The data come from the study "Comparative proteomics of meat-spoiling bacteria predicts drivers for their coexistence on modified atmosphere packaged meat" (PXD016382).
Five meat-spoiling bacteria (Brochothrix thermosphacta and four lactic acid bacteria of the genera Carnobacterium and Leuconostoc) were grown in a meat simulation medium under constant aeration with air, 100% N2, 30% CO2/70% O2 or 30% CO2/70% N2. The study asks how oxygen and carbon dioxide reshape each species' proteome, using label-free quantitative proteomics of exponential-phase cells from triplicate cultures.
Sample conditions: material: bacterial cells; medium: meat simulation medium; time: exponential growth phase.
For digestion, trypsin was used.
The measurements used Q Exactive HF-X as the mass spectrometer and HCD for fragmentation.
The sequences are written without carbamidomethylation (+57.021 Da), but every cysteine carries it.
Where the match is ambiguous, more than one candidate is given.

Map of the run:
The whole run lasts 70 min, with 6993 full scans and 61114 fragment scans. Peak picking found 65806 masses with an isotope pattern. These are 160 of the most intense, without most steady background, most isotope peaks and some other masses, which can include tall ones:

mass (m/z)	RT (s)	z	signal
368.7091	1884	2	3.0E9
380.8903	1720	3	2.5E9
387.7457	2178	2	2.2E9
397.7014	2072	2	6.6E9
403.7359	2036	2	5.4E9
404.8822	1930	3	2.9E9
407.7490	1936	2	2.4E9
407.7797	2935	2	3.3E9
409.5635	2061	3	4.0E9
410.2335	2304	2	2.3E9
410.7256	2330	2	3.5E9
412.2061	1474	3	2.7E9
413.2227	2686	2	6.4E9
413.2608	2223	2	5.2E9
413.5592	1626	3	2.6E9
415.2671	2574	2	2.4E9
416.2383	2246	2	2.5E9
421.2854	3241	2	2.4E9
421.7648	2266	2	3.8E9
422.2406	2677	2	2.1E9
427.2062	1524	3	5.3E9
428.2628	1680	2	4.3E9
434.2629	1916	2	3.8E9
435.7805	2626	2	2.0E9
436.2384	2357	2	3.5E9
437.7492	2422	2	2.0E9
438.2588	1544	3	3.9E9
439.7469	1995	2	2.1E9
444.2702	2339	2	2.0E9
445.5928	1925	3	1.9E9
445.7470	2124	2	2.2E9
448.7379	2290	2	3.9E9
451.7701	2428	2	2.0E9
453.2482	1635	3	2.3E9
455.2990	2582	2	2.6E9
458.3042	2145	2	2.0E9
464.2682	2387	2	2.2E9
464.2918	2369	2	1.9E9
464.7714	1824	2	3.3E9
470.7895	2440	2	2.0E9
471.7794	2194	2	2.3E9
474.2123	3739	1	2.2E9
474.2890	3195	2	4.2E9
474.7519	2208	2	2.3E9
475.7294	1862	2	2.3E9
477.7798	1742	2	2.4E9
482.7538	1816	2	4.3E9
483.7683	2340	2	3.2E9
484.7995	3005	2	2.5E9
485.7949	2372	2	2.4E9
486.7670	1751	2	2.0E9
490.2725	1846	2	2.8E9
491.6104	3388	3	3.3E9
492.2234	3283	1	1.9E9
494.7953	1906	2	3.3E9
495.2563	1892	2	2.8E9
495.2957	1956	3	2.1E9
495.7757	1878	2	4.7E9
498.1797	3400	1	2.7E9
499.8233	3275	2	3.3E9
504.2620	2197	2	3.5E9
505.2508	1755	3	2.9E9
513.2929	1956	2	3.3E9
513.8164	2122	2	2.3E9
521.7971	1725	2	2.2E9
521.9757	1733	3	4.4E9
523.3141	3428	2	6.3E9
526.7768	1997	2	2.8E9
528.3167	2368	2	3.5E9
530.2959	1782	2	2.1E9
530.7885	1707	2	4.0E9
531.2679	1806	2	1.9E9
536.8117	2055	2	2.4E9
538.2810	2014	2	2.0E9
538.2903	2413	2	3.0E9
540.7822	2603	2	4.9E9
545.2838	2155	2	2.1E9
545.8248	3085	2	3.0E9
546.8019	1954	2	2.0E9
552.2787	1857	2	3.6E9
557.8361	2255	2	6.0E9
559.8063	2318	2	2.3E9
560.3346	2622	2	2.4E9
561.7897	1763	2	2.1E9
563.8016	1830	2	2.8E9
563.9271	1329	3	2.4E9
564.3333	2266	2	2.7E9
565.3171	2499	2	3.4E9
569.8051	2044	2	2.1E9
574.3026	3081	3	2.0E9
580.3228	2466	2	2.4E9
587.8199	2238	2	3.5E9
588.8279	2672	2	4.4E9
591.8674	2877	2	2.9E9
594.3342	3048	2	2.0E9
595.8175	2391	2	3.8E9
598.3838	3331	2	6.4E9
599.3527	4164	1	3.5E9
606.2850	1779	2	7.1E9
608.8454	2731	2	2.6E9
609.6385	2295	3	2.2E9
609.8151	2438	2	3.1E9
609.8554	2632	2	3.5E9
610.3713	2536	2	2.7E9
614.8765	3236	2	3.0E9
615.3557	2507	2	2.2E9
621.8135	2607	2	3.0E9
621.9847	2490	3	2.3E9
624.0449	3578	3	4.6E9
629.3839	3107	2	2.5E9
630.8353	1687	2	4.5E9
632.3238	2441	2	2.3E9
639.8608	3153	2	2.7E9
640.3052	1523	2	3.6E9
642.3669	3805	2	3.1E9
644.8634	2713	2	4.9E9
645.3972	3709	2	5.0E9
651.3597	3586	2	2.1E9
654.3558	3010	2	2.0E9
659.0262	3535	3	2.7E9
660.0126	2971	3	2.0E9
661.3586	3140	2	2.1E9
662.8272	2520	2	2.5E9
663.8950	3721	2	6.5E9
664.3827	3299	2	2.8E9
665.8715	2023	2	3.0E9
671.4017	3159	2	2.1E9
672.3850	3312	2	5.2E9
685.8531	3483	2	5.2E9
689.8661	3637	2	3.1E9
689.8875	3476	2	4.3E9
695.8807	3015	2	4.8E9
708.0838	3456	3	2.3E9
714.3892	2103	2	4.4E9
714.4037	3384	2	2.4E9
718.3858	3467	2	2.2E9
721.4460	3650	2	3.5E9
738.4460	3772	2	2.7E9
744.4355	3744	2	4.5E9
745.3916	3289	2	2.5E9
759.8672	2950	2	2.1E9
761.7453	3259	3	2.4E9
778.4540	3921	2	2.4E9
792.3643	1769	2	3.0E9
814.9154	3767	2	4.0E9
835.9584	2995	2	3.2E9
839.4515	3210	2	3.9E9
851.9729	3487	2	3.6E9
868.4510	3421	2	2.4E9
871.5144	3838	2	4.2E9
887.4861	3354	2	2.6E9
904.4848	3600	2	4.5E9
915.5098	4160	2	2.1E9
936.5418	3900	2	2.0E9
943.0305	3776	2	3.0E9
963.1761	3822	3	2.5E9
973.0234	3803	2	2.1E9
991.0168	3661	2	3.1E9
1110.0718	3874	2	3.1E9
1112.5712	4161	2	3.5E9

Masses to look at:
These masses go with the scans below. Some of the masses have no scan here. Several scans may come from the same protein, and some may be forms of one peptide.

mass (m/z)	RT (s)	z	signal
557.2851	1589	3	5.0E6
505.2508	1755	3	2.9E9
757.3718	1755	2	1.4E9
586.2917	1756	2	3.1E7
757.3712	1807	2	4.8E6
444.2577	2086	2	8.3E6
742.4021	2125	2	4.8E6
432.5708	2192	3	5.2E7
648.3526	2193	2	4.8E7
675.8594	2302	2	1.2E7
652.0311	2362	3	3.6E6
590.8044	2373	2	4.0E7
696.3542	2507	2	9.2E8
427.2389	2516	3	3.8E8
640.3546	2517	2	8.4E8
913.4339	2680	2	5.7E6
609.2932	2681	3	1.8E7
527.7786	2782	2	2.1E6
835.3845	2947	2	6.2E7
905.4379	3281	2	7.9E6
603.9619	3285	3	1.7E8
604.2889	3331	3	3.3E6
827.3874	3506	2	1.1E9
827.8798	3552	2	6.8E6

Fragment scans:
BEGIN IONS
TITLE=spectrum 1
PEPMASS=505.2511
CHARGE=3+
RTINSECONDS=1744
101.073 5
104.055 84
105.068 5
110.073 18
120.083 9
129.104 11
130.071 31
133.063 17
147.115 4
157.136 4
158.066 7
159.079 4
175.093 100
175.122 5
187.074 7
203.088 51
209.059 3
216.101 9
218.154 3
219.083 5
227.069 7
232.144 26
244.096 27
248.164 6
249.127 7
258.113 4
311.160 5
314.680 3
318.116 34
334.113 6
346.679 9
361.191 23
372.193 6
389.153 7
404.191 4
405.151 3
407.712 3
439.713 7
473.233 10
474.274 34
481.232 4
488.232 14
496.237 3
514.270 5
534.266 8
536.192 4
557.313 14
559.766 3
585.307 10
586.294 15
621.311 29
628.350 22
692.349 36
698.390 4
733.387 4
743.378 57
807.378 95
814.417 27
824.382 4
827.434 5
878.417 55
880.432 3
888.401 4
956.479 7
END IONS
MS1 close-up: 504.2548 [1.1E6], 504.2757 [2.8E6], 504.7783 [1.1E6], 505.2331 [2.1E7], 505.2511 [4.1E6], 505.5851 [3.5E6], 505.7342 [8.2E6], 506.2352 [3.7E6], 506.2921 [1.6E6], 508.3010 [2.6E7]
Assigned peaks:
- y1 +K, 147.115
- y2 +T, 248.164
- y4 +HE, 514.270
- y5 +A, 585.307
- y6 +I, 698.390
- y7 +E, 827.434
- y8 +E, 956.479
- y10++ +SQ, 586.294
- b2 +DQ, 244.096
- y1-H2O, 129.104
- y4-NH3++, 249.127
- y9-NH3++, 534.266
- b2-NH3, 227.069
- a2, 216.101
- Imm-Q, 101.073
- Imm-H, 110.073
Interpretation: DQVSQEEIAHETK
Conf.: 90%
Also possible: none
Likely also present: MADAM(+15.99)IEGR, charge 2, m/z 505.23; its peaks: y1 175.122, b2 203.088, y2 232.144, b3 318.116, y3 361.191, b4 389.153, y4 474.274, b5 536.192, y5 621.311, y6 692.349, y7 807.378, y8 878.417

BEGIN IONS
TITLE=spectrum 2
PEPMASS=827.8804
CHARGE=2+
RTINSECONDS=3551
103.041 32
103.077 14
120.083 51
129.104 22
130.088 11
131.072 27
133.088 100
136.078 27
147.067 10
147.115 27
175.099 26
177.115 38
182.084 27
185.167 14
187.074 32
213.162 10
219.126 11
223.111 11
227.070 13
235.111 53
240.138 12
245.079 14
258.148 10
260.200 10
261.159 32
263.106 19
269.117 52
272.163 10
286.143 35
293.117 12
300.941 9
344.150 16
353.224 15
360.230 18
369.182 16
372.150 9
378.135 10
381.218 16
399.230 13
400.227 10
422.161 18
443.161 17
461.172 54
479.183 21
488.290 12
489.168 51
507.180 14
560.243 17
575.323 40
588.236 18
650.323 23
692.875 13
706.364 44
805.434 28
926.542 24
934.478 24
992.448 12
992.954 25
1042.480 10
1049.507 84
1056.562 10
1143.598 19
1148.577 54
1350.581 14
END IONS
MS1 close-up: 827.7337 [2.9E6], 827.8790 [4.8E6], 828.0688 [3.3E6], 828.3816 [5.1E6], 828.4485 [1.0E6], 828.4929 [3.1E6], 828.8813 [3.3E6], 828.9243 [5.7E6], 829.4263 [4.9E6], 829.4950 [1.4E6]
Assigned peaks:
- y1 +K, 147.115
- y2 +N, 261.159
- y3 +V, 360.230
- y4 +Q, 488.290
- y5 +S, 575.323
- y6 +M, 706.364
- y7 +V, 805.434
- y8 +E, 934.478
- y9 +D, 1049.507
- y10 +V, 1148.577
- b2 +ED, 245.079
- b4 +N(+0.98)F, 507.180
- y1-H2O, 129.104
- y1-NH3, 130.088
- b2-H2O, 227.070
- b4-H2O, 489.168
- b5-H2O, 588.236
- a4, 479.183
- int. VDE, 344.150
- int. DN(+0.98)F, 378.135
- Imm-F, 120.083
Interpretation: EDN(+0.98)FVDEVMSQVNK
Conf.: 98%
Also possible: none

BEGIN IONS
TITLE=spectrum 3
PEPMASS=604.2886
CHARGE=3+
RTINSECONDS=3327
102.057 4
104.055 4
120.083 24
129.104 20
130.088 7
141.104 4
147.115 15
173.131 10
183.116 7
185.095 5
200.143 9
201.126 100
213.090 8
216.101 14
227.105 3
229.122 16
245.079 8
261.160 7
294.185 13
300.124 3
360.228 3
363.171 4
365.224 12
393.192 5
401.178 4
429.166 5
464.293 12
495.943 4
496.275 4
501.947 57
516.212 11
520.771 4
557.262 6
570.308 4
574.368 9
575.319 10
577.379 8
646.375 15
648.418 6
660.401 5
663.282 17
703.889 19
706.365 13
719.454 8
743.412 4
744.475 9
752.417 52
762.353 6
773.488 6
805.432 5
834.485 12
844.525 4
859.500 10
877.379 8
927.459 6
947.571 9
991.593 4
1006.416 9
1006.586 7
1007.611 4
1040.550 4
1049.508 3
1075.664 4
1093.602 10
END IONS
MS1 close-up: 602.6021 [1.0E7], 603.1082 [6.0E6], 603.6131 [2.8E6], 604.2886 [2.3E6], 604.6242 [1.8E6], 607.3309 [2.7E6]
Relative to scan 2, this peptide measures about 156.10 Da heavier. Shared peaks include scan 2's y1, y2, y3, y5, y6, y7 and y9. Moved by the same mass: that scan's b2 to 401.178 (b3 here), b4 to 663.282 (b5 here).
Assigned peaks:
- y1 +K, 147.115
- y2 +N, 261.160
- y3 +V, 360.228
- y5 +SQ, 575.319
- y6 +M, 706.365
- y7 +V, 805.432
- y9 +DE, 1049.508
- b3 +RED, 401.178
- b4 +N(+0.98), 516.212
- b5 +F, 663.282
- b6 +V, 762.353
- b7 +D, 877.379
- b8 +E, 1006.416
- y1-H2O, 129.104
- y1-NH3, 130.088
- Imm-E, 102.057
- Imm-M, 104.055
- Imm-F, 120.083
Interpretation: REDN(+0.98)FVDEVMSQVNK
Conf.: 98%
Also possible: none

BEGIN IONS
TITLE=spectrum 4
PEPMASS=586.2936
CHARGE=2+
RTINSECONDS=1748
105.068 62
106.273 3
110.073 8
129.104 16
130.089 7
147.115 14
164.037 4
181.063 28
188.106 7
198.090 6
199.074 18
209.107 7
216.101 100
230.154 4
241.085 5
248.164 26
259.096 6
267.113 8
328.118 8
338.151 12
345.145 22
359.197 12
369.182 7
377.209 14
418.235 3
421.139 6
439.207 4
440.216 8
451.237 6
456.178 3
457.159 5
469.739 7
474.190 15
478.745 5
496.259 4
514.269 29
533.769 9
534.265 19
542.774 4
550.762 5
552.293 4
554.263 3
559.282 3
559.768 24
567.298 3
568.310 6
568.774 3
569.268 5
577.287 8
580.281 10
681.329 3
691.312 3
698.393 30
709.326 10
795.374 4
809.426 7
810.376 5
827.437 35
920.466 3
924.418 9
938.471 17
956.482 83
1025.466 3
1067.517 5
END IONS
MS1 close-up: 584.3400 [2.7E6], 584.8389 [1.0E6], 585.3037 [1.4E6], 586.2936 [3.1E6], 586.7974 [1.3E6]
Relative to scan 1, this peptide measures about 342.16 Da lighter. The two peak together, so the shorter may have broken off the longer in the ion source. The peaks in common include scan 1's y1, y2, y4, y6, y7 and y8.
Assigned peaks:
- y1 +K, 147.115
- y2 +T, 248.164
- y3 +E, 377.209
- y4 +H, 514.269
- y6 +IA, 698.393
- y7 +E, 827.437
- y8 +E, 956.482
- y8++, 478.745
- y9++ +Q, 542.774
- b2 +SQ, 216.101
- b3 +E, 345.145
- b4 +E, 474.190
- b7 +IAH, 795.374
- b8 +E, 924.418
- b9 +T, 1025.466
- y1-H2O, 129.104
- y1-NH3, 130.089
- y2-H2O, 230.154
- y3-H2O, 359.197
- y4-H2O, 496.259
- y5-H2O, 567.298
- y7-H2O, 809.426
- y8-H2O, 938.471
- y8-H2O++, 469.739
- y9-NH3, 1067.517
- y9-H2O++, 533.769
- y9-NH3++, 534.265
- b2-H2O, 198.090
- b2-NH3, 199.074
- b3-NH3, 328.118
- b4-H2O, 456.178
- b4-NH3, 457.159
- b5-H2O, 569.268
- a2, 188.106
- prec-H2O++, 577.287
- int. AH, 209.107
- int. EE-H2O, 241.085
- int. EE, 259.096
- int. HE, 267.113
- int. AHE, 338.151
- int. EIAH, 451.237
- Imm-H, 110.073
Interpretation: SQEEIAHETK
Conf.: 99%
Also possible: none

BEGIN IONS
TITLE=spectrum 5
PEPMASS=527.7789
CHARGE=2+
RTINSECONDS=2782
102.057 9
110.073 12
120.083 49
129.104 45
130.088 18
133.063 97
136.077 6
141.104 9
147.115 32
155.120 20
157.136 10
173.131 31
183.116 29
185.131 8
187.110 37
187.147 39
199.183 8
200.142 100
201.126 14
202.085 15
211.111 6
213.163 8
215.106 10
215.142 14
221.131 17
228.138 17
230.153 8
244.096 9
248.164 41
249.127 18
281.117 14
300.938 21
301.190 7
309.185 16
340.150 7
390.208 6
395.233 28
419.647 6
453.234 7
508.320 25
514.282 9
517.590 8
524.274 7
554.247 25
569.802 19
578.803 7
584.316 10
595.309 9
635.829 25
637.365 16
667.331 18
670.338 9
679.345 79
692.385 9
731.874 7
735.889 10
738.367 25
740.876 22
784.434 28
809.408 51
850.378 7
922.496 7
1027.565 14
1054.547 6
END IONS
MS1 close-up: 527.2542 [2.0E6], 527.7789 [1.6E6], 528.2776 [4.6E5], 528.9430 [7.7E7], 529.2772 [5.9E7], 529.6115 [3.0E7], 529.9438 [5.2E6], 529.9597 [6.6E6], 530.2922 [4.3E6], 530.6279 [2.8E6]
Assigned peaks:
- y1 +N, 133.063
- b2 +DV, 215.106
- b5 +AMH, 554.247
- b6 +I, 667.331
- b7 +A, 738.367
- b8 +A, 809.408
- b9 +I, 922.496
- y2-H2O, 228.138
- a2, 187.110
- prec, 1054.547
- int. AMH, 340.150
- int. AMHI, 453.234
- Imm-H, 110.073
Interpretation: DVAMHIAAIN
Conf.: 99%
Also possible: none

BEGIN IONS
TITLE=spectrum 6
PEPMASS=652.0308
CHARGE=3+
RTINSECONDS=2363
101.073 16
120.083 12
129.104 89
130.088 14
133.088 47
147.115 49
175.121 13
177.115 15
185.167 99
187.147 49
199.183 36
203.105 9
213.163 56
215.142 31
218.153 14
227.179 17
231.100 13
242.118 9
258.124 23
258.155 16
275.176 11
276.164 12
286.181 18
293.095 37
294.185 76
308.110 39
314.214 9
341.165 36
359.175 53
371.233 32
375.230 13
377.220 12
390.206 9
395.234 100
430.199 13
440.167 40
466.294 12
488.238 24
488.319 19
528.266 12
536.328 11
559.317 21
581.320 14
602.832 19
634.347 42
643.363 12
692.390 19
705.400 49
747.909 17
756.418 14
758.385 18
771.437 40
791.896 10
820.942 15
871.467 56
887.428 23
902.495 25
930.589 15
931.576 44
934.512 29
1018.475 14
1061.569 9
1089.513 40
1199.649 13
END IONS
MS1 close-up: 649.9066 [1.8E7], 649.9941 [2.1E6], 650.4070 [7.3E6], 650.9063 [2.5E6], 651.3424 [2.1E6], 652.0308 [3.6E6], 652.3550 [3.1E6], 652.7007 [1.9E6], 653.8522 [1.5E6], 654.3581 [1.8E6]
Assigned peaks:
- y1 +K, 147.115
- y3 +VE, 375.230
- y4 +I, 488.319
- y7 +PAN(+0.98), 771.437
- y11, 1199.649
- y13++ +AL, 692.390
- y14++ +Q, 756.418
- y15++ +E, 820.942
- y16++ +T, 871.467
- b2 +VL, 213.163
- b3 +T, 314.214
- y1-H2O, 129.104
- y1-NH3, 130.088
- y7-H2O++, 377.220
- y14-NH3++, 747.909
- a2, 185.167
- int. TEQA, 430.199
- Imm-Q, 101.073
Interpretation: VLTEQALNEGKPAN(+0.98)IVEK
Conf.: 85%
Also possible: none

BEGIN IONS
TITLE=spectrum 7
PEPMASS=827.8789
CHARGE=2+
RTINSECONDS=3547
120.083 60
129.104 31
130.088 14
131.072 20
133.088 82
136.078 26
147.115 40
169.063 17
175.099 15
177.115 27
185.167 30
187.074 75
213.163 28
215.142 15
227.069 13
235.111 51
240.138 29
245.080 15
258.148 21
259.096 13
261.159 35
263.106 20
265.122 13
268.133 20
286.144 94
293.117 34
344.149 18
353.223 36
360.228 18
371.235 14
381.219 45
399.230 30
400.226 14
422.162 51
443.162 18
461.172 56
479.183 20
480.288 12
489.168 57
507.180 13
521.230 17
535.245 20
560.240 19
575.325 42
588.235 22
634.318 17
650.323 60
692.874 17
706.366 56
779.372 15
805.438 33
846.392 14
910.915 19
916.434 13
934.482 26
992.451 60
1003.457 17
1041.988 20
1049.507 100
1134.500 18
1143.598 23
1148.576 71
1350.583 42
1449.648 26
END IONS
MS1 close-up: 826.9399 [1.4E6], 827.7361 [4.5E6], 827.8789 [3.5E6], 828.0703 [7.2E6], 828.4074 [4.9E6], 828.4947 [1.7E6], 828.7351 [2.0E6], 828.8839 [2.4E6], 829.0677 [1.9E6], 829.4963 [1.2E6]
The same precursor as scan 2 and at about the same time. The peaks in common include scan 2's y2, y3, y5, y6, y7, y8, y9 and y10.
Assigned peaks:
- y1 +K, 147.115
- y2 +N, 261.159
- y3 +V, 360.228
- y5 +SQ, 575.325
- y6 +M, 706.366
- y7 +V, 805.438
- y8 +E, 934.482
- y9 +D, 1049.507
- y10 +V, 1148.576
- b2 +ED, 245.080
- b4 +N(+0.98)F, 507.180
- y1-H2O, 129.104
- y1-NH3, 130.088
- b2-H2O, 227.069
- b4-H2O, 489.168
- b5-H2O, 588.235
- a4, 479.183
- int. VDE, 344.149
- Imm-F, 120.083
Interpretation: EDN(+0.98)FVDEVMSQVNK
Conf.: 98%
Also possible: none

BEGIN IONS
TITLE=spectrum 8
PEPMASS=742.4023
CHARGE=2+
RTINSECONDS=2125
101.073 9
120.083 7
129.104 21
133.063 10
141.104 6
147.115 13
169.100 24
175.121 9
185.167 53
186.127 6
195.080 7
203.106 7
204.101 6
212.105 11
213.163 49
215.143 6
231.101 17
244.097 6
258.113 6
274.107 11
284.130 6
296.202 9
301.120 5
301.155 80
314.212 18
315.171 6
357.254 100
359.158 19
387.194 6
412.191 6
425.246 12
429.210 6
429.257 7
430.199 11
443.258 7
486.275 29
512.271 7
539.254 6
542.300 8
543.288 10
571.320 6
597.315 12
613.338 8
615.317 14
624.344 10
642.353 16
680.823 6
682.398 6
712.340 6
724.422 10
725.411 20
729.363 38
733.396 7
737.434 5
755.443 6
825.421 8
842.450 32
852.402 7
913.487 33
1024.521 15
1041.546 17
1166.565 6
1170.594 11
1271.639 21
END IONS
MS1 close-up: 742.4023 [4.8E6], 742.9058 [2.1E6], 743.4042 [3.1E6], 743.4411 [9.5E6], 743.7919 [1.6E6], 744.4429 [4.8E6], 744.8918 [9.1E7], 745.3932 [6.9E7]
Relative to scan 6, this peptide measures about 470.28 Da lighter. Shared peaks include that scan's b2 and b3. Shifted by that mass: scan 6's y7 to 301.155 (y3 here), y11 to 729.363 (y7 here).
Assigned peaks:
- y1 +N, 133.063
- y2 +A, 204.101
- y3 +P, 301.155
- y4 +K, 429.257
- y5 +G, 486.275
- y6 +E, 615.317
- y7 +N, 729.363
- y8 +L, 842.450
- y9 +A, 913.487
- y10 +Q, 1041.546
- y11 +E, 1170.594
- y12 +T, 1271.639
- b2 +VL, 213.163
- b3 +T, 314.212
- b4 +E, 443.258
- b5 +Q, 571.320
- b6 +A, 642.353
- b7 +L, 755.443
- y3-NH3, 284.130
- y7-NH3, 712.340
- y8-NH3, 825.421
- y10-NH3, 1024.521
- y10-H2O++, 512.271
- b3-H2O, 296.202
- b4-H2O, 425.246
- b6-H2O, 624.344
- b7-H2O, 737.434
- a2, 185.167
- prec-H2O++, 733.396
- int. PA-CO, 141.104
- int. PA, 169.100
- int. GK, 186.127
- int. TE-CO, 203.106
- int. LT, 215.143
- int. TE, 231.101
- int. NE, 244.097
- int. EQ, 258.113
- int. NEG, 301.120
- int. EGK, 315.171
- int. TEQA, 430.199
- Imm-Q, 101.073
Interpretation: VLTEQALNEGKPAN
Conf.: 99%
Also possible: none

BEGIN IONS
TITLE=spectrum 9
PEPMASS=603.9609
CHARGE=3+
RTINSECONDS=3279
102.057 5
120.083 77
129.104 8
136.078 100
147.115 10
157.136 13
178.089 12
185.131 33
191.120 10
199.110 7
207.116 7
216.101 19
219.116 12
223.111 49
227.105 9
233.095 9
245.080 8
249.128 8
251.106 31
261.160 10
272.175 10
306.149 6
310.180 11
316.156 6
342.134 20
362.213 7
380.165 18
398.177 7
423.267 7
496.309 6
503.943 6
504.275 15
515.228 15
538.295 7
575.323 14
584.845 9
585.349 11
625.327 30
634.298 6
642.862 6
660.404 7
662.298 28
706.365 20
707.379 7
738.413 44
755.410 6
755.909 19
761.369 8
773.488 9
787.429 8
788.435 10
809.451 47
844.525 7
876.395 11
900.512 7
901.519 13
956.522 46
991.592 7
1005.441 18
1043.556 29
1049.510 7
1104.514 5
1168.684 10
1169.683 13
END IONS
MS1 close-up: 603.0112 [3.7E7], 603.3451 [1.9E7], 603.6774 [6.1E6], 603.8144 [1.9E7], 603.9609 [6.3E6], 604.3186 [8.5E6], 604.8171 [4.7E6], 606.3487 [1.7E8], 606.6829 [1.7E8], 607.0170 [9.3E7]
Relative to scan 3, the neutral mass is about 0.98 Da lighter. The peaks in common include that scan's y1, y2, y5, y6 and y9. Moved by the same mass: scan 3's b4 to 515.228, b5 to 662.298, b6 to 761.369, b7 to 876.395, b8 to 1005.441.
Assigned peaks:
- y1 +K, 147.115
- y2 +N, 261.160
- y5 +SQV, 575.323
- y6 +M, 706.365
- y9 +DEV, 1049.510
- b4, 515.228
- b5 +F, 662.298
- b6 +V, 761.369
- b7 +D, 876.395
- b8 +E, 1005.441
- b9 +V, 1104.514
- y1-H2O, 129.104
- y7-H2O, 787.429
- Imm-E, 102.057
- Imm-F, 120.083
Interpretation: REDNFVDEVMSQVNK
Conf.: 99%
Also possible: none
Likely also present: TNFAIIDSVVK, charge 2, m/z 603.85; its peaks: b2 216.101, y6 660.404, y7 773.488, y8 844.525, y9 991.592

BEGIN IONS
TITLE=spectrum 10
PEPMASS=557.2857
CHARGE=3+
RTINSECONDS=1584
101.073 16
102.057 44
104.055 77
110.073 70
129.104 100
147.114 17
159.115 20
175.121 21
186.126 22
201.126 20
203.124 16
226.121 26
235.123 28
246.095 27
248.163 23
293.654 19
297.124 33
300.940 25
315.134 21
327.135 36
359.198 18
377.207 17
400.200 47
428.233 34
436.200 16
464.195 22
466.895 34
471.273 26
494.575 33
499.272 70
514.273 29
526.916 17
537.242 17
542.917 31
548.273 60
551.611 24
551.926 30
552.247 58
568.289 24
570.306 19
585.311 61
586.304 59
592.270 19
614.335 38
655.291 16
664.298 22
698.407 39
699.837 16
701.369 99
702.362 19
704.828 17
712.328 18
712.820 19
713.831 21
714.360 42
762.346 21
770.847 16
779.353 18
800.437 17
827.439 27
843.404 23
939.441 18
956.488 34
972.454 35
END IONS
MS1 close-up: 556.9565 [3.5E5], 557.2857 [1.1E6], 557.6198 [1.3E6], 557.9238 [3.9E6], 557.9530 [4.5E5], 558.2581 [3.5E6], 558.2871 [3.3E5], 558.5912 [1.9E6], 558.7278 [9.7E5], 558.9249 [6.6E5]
Relative to scan 1, the neutral mass is about 156.10 Da heavier. The peaks in common include that scan's y1, y2, y4, y5, y7 and y8. Shifted by that mass: that scan's b2 to 400.200 (b3 here).
Assigned peaks:
- y1 +K, 147.114
- y2 +T, 248.163
- y3 +E, 377.207
- y4 +H, 514.273
- y5 +A, 585.311
- y7 +EI, 827.439
- y8 +E, 956.488
- y12++, 699.837
- b3 +RDQ, 400.200
- b4 +V, 499.272
- b5 +S, 586.304
- b5++, 293.654
- b6 +Q, 714.360
- b7 +E, 843.404
- b8 +E, 972.454
- b13++, 762.346
- y1-H2O, 129.104
- y3-H2O, 359.198
- y8-NH3, 939.441
- b5-H2O, 568.289
- a4, 471.273
- prec-NH3+++, 551.611
- Imm-Q, 101.073
- Imm-E, 102.057
- Imm-H, 110.073
Interpretation: RDQVSQEEIAHETK
Conf.: 99%
Also possible: none

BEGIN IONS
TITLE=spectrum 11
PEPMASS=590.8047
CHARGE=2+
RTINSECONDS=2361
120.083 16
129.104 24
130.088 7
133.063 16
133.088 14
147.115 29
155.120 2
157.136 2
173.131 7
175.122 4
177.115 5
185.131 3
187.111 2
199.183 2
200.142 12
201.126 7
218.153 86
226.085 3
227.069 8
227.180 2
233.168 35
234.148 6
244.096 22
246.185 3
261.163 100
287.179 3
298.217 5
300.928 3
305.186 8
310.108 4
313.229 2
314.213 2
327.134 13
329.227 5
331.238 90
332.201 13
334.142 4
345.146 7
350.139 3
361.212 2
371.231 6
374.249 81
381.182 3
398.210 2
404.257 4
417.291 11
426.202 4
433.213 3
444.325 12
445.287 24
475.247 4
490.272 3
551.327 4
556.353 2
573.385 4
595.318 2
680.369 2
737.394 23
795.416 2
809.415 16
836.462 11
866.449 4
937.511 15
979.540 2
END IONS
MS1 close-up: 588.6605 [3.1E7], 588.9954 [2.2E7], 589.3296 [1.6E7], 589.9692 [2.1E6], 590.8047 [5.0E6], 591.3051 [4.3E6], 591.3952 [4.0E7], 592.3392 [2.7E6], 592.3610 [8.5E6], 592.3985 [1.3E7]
Assigned peaks:
- y1 +K, 147.115
- y2 +S, 234.148
- y3 +A, 305.186
- y4 +V, 404.257
- y5 +F, 551.327
- y6 +E, 680.369
- y7 +G, 737.394
- y8 +V, 836.462
- y9 +T, 937.511
- b2 +DQ, 244.096
- b3 +T, 345.146
- y1-H2O, 129.104
- y1-NH3, 130.088
- y3-H2O, 287.179
- b2-H2O, 226.085
- b2-NH3, 227.069
- b3-H2O, 327.134
- b4-H2O, 426.202
- int. GEF, 334.142
- int. VGEF, 433.213
- Imm-F, 120.083
Interpretation: DQTVGEFVASK
Conf.: 99%
Also possible: none

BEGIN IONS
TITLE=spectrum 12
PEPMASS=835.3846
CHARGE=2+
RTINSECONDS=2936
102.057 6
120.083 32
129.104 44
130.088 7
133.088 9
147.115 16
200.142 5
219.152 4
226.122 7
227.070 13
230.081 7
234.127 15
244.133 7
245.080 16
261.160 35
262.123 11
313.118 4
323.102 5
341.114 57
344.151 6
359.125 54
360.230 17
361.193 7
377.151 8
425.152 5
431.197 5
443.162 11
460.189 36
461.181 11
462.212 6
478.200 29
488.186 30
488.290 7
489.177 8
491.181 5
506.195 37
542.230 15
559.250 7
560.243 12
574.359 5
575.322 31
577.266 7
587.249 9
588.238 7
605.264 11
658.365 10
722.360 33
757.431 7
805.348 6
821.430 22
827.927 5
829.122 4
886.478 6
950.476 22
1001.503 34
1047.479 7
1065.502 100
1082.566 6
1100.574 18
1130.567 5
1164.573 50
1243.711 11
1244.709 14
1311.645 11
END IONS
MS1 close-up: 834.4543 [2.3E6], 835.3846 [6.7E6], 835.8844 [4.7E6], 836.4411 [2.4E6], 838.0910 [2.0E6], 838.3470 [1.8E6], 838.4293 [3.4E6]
Against scan 2, this peptide measures about 15.01 Da heavier. The peaks in common include scan 2's b2, y1, y2, y3, y4 and y5.
Assigned peaks:
- y1 +K, 147.115
- y2 +N, 261.160
- y3 +V, 360.230
- y4 +Q, 488.290
- y5 +S, 575.322
- y6 +M(+15.99), 722.360
- y7 +V, 821.430
- y8 +E, 950.476
- y9 +D, 1065.502
- y10 +V, 1164.573
- y11 +F, 1311.645
- b2 +ED, 245.080
- b3 +N, 359.125
- b4 +F, 506.195
- b5 +V, 605.264
- y1-H2O, 129.104
- y1-NH3, 130.088
- y2-NH3, 244.133
- y6-CH4SO, 658.365
- y7-CH4SO, 757.431
- y8-CH4SO, 886.478
- y9-CH4SO, 1001.503
- y10-CH4SO, 1100.574
- b2-H2O, 227.070
- b3-H2O, 341.114
- b4-H2O, 488.186
- b5-H2O, 587.249
- b5-NH3, 588.238
- a1, 102.057
- a4, 478.200
- a5, 577.266
- int. DN, 230.081
- int. NF-CO, 234.127
- int. NF, 262.123
- int. VDE, 344.151
- int. NFV, 361.193
- int. DNF, 377.151
- Imm-F, 120.083
Interpretation: EDNFVDEVM(+15.99)SQVNK
Conf.: 99%
Also possible: none

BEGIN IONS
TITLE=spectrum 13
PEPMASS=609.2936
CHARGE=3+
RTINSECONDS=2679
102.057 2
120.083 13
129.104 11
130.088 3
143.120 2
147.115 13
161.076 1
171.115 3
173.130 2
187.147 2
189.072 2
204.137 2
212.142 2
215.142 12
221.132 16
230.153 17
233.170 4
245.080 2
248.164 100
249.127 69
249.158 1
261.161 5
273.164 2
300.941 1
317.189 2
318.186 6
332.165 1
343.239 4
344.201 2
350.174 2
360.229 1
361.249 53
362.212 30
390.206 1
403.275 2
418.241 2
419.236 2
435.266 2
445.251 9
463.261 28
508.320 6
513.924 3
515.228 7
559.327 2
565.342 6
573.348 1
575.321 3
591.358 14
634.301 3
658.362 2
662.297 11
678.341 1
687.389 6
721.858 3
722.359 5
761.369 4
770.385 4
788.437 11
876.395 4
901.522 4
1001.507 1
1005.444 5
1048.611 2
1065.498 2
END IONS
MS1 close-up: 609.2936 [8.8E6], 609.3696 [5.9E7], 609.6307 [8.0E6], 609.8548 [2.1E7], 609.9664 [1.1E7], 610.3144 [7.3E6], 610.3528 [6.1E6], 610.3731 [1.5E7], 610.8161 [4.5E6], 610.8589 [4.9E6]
Relative to scan 9, the neutral mass is about 16.00 Da heavier. Shared peaks include that scan's b4, b5, b6, b7, b8, y1, y2 and y5. Moved by the same mass: that scan's y6 to 722.359, y9 to 1065.498.
Assigned peaks:
- y1 +K, 147.115
- y2 +N, 261.161
- y3 +V, 360.229
- y5 +SQ, 575.321
- y6 +M(+15.99), 722.359
- y9 +DEV, 1065.498
- b4, 515.228
- b5 +F, 662.297
- b6 +V, 761.369
- b7 +D, 876.395
- b8 +E, 1005.444
- y1-H2O, 129.104
- y1-NH3, 130.088
- y6-CH4SO, 658.362
- y9-CH4SO, 1001.507
- a5, 634.301
- Imm-E, 102.057
- Imm-F, 120.083
Interpretation: REDNFVDEVM(+15.99)SQVNK
Conf.: 90%
Also possible: none
Likely also present: VAFITGAGQGIGK, charge 2, m/z 609.85; its peaks: b2 171.115, y2 204.137, b3 318.186, y6 559.327, y8 687.389, y9 788.437, y10 901.522

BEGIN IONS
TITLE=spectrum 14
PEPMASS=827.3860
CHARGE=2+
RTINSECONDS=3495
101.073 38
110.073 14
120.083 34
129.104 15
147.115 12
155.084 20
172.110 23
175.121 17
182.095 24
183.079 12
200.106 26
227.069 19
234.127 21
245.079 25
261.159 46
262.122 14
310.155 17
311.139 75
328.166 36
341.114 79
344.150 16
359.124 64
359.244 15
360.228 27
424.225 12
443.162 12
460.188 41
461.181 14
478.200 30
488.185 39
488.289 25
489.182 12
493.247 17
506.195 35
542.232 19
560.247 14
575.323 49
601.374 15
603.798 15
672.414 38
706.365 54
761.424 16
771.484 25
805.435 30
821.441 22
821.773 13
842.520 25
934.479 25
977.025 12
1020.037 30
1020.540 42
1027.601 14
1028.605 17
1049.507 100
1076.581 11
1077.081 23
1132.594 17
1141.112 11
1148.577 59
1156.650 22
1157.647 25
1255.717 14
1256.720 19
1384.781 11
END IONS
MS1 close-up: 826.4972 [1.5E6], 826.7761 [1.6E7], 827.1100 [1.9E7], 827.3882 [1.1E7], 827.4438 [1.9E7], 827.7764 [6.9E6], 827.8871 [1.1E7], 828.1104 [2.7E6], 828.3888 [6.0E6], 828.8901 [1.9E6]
Compared with scan 7, the neutral mass is about 0.99 Da lighter. Recurring here: that scan's y2, y3, y5, y6, y7, y8, y9 and y10. Shifted by that mass: that scan's b4 to 506.195.
Assigned peaks:
- y1 +K, 147.115
- y2 +N, 261.159
- y3 +V, 360.228
- y4 +Q, 488.289
- y5 +S, 575.323
- y6 +M, 706.365
- y7 +V, 805.435
- y8 +E, 934.479
- y9 +D, 1049.507
- y10 +V, 1148.577
- b2 +ED, 245.079
- b3 +N, 359.124
- b4 +F, 506.195
- y1-H2O, 129.104
- b2-H2O, 227.069
- b3-H2O, 341.114
- b4-H2O, 488.185
- a4, 478.200
- int. NF-CO, 234.127
- int. NF, 262.122
- int. VDE, 344.150
- Imm-Q, 101.073
- Imm-F, 120.083
Interpretation: EDNFVDEVMSQVNK
Conf.: 99%
Also possible: none

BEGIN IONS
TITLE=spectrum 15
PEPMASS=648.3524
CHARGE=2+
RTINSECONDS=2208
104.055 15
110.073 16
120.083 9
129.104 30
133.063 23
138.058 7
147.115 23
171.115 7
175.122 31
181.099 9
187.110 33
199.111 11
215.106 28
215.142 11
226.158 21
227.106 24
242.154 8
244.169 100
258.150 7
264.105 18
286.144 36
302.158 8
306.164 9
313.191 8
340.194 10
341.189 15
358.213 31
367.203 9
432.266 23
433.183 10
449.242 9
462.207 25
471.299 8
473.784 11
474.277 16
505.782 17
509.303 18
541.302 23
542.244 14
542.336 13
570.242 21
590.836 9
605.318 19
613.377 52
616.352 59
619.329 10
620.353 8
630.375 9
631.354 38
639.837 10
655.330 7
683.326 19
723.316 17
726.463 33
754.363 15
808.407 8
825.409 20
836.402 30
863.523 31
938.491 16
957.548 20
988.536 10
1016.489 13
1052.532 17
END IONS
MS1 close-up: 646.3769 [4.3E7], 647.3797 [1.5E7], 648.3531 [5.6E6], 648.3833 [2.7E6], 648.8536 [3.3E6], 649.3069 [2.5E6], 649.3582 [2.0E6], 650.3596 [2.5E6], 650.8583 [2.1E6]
Assigned peaks:
- y1 +K, 147.115
- y2 +P, 244.169
- y3 +N, 358.213
- y4 +I, 471.299
- y5 +A, 542.336
- y6 +A, 613.377
- y7 +I, 726.463
- y8 +H, 863.523
- y8++, 432.266
- y9++ +M(+15.99), 505.782
- y10++ +A, 541.302
- y11++ +V, 590.836
- b2 +DV, 215.106
- b3 +A, 286.144
- b4 +M(+15.99), 433.183
- b5 +H, 570.242
- b6 +I, 683.326
- b7 +A, 754.363
- b8 +A, 825.409
- b9 +I, 938.491
- b10 +N, 1052.532
- y1-H2O, 129.104
- y2-H2O, 226.158
- y3-NH3, 341.189
- y9-CH4SO++, 473.784
- y10-CH4SO++, 509.303
- b6-CH4SO, 619.329
- b10-CH4SO, 988.536
- a2, 187.110
- a3, 258.150
- a5, 542.244
- a6, 655.330
- prec-CH4SO++, 616.352
- prec-NH3++, 639.837
- int. VA, 171.115
- Imm-M, 104.055
- Imm-H, 110.073
Interpretation: DVAM(+15.99)HIAAINPK
Conf.: 99%
Also possible: none

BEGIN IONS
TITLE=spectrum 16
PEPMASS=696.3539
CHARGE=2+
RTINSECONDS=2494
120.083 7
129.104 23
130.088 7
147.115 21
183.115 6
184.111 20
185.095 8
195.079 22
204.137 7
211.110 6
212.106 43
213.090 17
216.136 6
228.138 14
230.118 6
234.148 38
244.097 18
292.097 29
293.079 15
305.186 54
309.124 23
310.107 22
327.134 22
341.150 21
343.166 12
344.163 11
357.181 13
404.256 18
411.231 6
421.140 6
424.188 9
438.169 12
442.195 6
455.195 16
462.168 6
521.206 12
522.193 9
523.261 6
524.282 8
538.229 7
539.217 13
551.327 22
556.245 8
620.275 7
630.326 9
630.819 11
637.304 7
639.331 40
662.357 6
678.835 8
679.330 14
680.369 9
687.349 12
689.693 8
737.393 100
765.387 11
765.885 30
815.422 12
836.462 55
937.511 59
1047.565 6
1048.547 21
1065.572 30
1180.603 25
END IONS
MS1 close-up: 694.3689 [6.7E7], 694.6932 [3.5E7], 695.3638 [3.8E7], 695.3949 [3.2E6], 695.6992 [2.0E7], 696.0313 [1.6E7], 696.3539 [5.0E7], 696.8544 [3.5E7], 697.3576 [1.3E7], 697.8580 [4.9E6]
Against scan 11, the neutral mass is about 211.10 Da heavier. Shared peaks include that scan's y2, y3, y4, y5, y6, y7, y8 and y9. Shifted by that mass: that scan's b2 to 455.195 (b4 here), b3 to 556.245 (b5 here).
Assigned peaks:
- y1 +K, 147.115
- y2 +S, 234.148
- y3 +A, 305.186
- y4 +V, 404.256
- y5 +F, 551.327
- y6 +E, 680.369
- y7 +G, 737.393
- y8 +V, 836.462
- y9 +T, 937.511
- y10 +Q, 1065.572
- y11 +D, 1180.603
- y12++ +P, 639.331
- b2 +NP, 212.106
- b3 +D, 327.134
- b4 +Q, 455.195
- b5 +T, 556.245
- y1-H2O, 129.104
- y1-NH3, 130.088
- y2-H2O, 216.136
- y6-H2O, 662.357
- y10-H2O, 1047.565
- y10-NH3, 1048.547
- y10-H2O++, 524.282
- y12-H2O++, 630.326
- y12-NH3++, 630.819
- b2-NH3, 195.079
- b3-H2O, 309.124
- b3-NH3, 310.107
- b4-NH3, 438.169
- b5-H2O, 538.229
- b5-NH3, 539.217
- b6-H2O, 637.304
- a2, 184.111
- prec-H2O++, 687.349
- int. PD-CO, 185.095
- int. PD, 213.090
- int. QT, 230.118
- int. DQ, 244.097
- int. PDQ, 341.150
- Imm-F, 120.083
Interpretation: NPDQTVGEFVASK
Conf.: 99%
Also possible: none

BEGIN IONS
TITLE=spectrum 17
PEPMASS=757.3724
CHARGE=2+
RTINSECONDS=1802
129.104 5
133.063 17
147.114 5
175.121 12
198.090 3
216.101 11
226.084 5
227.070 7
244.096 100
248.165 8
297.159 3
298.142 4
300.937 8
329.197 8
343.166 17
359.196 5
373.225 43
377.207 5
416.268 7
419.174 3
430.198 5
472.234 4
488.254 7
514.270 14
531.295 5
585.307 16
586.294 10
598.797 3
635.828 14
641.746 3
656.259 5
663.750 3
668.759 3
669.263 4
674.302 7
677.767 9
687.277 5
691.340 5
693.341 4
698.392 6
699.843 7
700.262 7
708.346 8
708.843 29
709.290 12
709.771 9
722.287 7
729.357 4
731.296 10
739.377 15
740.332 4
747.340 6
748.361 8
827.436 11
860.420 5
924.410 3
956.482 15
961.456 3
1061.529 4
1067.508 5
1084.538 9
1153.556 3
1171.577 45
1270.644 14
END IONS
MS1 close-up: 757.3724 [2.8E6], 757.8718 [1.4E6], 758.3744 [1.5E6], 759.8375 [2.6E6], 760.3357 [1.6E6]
Same neutral mass as scan 1, in a different charge state. Shared peaks include that scan's y1, y2, y4, y5, y6, y7, y8 and y10++.
Assigned peaks:
- y1 +K, 147.114
- y2 +T, 248.165
- y3 +E, 377.207
- y4 +H, 514.270
- y5 +A, 585.307
- y6 +I, 698.392
- y7 +E, 827.436
- y8 +E, 956.482
- y9 +Q, 1084.538
- y10 +S, 1171.577
- y10++, 586.294
- y11 +V, 1270.644
- y11++, 635.828
- b2 +DQ, 244.096
- b3 +V, 343.166
- b4 +S, 430.198
- y1-H2O, 129.104
- y3-H2O, 359.196
- y9-NH3, 1067.508
- y10-H2O, 1153.556
- y12-NH3++, 691.340
- b2-H2O, 226.084
- b2-NH3, 227.070
- a2, 216.101
- prec-H2O++, 748.361
Interpretation: DQVSQEEIAHETK
Conf.: 99%
Also possible: none

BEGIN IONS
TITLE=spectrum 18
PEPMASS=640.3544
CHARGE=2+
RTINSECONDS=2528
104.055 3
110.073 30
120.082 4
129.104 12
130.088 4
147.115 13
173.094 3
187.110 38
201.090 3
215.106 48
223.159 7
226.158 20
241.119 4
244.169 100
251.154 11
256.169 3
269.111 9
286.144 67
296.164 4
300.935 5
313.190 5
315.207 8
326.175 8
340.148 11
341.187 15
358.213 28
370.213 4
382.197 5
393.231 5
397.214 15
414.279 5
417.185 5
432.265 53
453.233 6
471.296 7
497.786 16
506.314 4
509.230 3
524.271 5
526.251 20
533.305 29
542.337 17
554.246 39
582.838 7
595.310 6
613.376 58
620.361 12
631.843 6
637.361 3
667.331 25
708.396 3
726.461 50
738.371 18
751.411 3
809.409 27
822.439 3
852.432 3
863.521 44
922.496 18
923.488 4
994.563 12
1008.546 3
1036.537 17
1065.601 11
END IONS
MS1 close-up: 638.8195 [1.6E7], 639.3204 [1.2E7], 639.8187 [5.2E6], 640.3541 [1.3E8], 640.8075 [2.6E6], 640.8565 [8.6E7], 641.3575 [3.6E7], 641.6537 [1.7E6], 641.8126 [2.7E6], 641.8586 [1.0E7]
Against scan 15, this peptide measures about 16.00 Da lighter. Shared peaks include that scan's y2, y3, y4, y5, y6, y7, y8 and y8++. Shifted by that mass: that scan's b4 to 417.185, b5 to 554.246, b6 to 667.331, b7 to 738.371, b8 to 809.409.
Assigned peaks:
- y1 +K, 147.115
- y2 +P, 244.169
- y3 +N, 358.213
- y4 +I, 471.296
- y5 +A, 542.337
- y6 +A, 613.376
- y7 +I, 726.461
- y8 +H, 863.521
- y8++, 432.265
- y9 +M, 994.563
- y9++, 497.786
- y10 +A, 1065.601
- y10++, 533.305
- y11++ +V, 582.838
- b2 +DV, 215.106
- b3 +A, 286.144
- b4 +M, 417.185
- b5 +H, 554.246
- b6 +I, 667.331
- b7 +A, 738.371
- b8 +A, 809.409
- b9 +I, 922.496
- b10 +N, 1036.537
- y1-H2O, 129.104
- y1-NH3, 130.088
- y2-H2O, 226.158
- y3-NH3, 341.187
- a2, 187.110
- a5, 526.251
- a10, 1008.546
- prec-NH3++, 631.843
- int. HI-CO, 223.159
- int. HI, 251.154
- int. IAA, 256.169
- int. MH, 269.111
- int. AMH, 340.148
- int. AAIN, 370.213
- int. MHI, 382.197
- int. HIAA, 393.231
- int. AMHI, 453.233
- Imm-M, 104.055
- Imm-H, 110.073
Interpretation: DVAMHIAAINPK
Conf.: 99%
Also possible: none

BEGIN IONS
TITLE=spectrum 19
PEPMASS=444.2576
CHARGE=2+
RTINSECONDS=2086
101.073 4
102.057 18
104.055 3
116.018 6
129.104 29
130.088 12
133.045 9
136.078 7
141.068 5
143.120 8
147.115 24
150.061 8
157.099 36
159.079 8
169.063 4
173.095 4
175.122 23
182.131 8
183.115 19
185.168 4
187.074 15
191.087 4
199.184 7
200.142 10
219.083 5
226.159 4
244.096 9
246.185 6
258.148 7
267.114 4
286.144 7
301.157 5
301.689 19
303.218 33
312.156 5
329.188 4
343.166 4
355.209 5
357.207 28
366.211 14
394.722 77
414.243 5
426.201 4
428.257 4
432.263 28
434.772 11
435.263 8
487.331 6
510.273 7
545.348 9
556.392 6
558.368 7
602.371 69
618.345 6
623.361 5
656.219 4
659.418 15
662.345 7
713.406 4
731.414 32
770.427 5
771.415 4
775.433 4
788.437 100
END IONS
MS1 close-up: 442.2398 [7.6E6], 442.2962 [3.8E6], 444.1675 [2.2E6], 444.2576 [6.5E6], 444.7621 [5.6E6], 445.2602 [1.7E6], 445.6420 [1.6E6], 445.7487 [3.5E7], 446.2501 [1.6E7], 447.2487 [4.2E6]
Assigned peaks:
- y1 +R, 175.122
- y2 +K, 303.218
- y3 +E, 432.263
- y4 +I, 545.348
- y5 +G, 602.371
- y5++, 301.689
- y6 +E, 731.414
- y6++, 366.211
- y7 +G, 788.437
- y7++, 394.722
- b2 +VG, 157.099
- b3 +E, 286.144
- b4 +G, 343.166
- y6-H2O, 713.406
- y6-H2O++, 357.207
- y7-H2O, 770.427
- y7-NH3, 771.415
- a2, 129.104
- a3, 258.148
- int. GE-CO, 159.079
- int. GE-H2O, 169.063
- int. GE, 187.074
- int. GEG, 244.096
- int. GIEK, 428.257
- Imm-E, 102.057
Interpretation: VGEGIEKR
Conf.: 99%
Also possible: none

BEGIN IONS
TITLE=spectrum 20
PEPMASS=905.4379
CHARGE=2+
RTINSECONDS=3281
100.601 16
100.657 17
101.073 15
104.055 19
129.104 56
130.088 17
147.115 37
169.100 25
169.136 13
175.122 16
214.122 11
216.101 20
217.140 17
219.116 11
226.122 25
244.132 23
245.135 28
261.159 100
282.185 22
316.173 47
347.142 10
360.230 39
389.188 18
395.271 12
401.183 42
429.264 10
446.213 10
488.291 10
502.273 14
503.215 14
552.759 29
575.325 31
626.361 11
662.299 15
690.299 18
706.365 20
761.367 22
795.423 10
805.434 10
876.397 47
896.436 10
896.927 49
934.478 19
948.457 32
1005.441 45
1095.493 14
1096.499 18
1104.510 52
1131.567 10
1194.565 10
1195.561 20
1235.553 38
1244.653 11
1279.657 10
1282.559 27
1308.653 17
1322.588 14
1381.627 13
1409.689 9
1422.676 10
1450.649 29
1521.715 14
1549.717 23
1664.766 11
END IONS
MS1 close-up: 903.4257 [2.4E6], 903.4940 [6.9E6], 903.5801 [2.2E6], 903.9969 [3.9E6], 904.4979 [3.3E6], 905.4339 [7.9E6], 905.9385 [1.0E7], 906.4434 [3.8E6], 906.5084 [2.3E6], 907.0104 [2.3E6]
The same neutral mass as scan 9, at another charge and at about the same time. The peaks in common include that scan's b6, b7, b8, b9, y1, y2, y5 and y6.
Assigned peaks:
- y1 +K, 147.115
- y2 +N, 261.159
- y3 +V, 360.230
- y4 +Q, 488.291
- y5 +S, 575.325
- y6 +M, 706.365
- y7 +V, 805.434
- y8 +E, 934.478
- y12, 1409.689
- b3 +RED, 401.183
- b5 +NF, 662.299
- b6 +V, 761.367
- b7 +D, 876.397
- b8 +E, 1005.441
- b9 +V, 1104.510
- b9++, 552.759
- b10 +M, 1235.553
- b11 +S, 1322.588
- b12 +Q, 1450.649
- b13 +V, 1549.717
- y1-H2O, 129.104
- y1-NH3, 130.088
- y2-NH3, 244.132
- a13, 1521.715
- prec-H2O++, 896.436
- prec-NH3++, 896.927
- int. VN, 214.122
- int. SQ, 216.101
- int. MSQ, 347.142
- int. VMSQ, 446.213
- Imm-Q, 101.073
- Imm-M, 104.055
Interpretation: REDNFVDEVMSQVNK
Conf.: 99%
Also possible: none
Likely also present: LMALVSDNYIGCYYK, charge 2, m/z 905.44; its peaks: b2 245.135, b3 316.173, y5 690.299, y10 1282.559, y11 1381.627

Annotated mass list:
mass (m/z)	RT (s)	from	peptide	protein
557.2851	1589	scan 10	RDQVSQEEIAHETK	tsf
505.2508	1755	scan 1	DQVSQEEIAHETK	tsf
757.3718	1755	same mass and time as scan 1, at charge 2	DQVSQEEIAHETK	tsf
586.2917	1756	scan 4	SQEEIAHETK	tsf
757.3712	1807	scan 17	DQVSQEEIAHETK	tsf
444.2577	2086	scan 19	VGEGIEKR	tsf
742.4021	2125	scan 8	VLTEQALNEGKPAN	tsf
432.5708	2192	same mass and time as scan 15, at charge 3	DVAM(+15.99)HIAAINPK	tsf
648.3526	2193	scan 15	DVAM(+15.99)HIAAINPK	tsf
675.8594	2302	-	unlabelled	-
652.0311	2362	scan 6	VLTEQALNEGKPAN(+0.98)IVEK	tsf
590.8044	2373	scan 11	DQTVGEFVASK	tsf
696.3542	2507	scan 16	NPDQTVGEFVASK	tsf
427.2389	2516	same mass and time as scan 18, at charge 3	DVAMHIAAINPK	tsf
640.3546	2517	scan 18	DVAMHIAAINPK	tsf
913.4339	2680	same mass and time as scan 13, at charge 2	REDNFVDEVM(+15.99)SQVNK	tsf
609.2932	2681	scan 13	REDNFVDEVM(+15.99)SQVNK	tsf
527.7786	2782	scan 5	DVAMHIAAIN	tsf
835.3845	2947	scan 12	EDNFVDEVM(+15.99)SQVNK	tsf
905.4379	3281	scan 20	REDNFVDEVMSQVNK	tsf
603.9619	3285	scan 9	REDNFVDEVMSQVNK	tsf
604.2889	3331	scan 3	REDN(+0.98)FVDEVMSQVNK	tsf
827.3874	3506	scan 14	EDNFVDEVMSQVNK	tsf
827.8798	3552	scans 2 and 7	EDN(+0.98)FVDEVMSQVNK	tsf

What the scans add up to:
- Scans 1, 2, 3, 4, 5, 6, 7, 8, 9, 10, 11, 12, 13, 14, 15, 16, 17, 18, 19 and 20: 12 peptides of Elongation factor Ts (tsf, A0A2R8A0E4). These scans cover residues 179-190, 194-225, 248-260 and 272-293 of its 293 residues.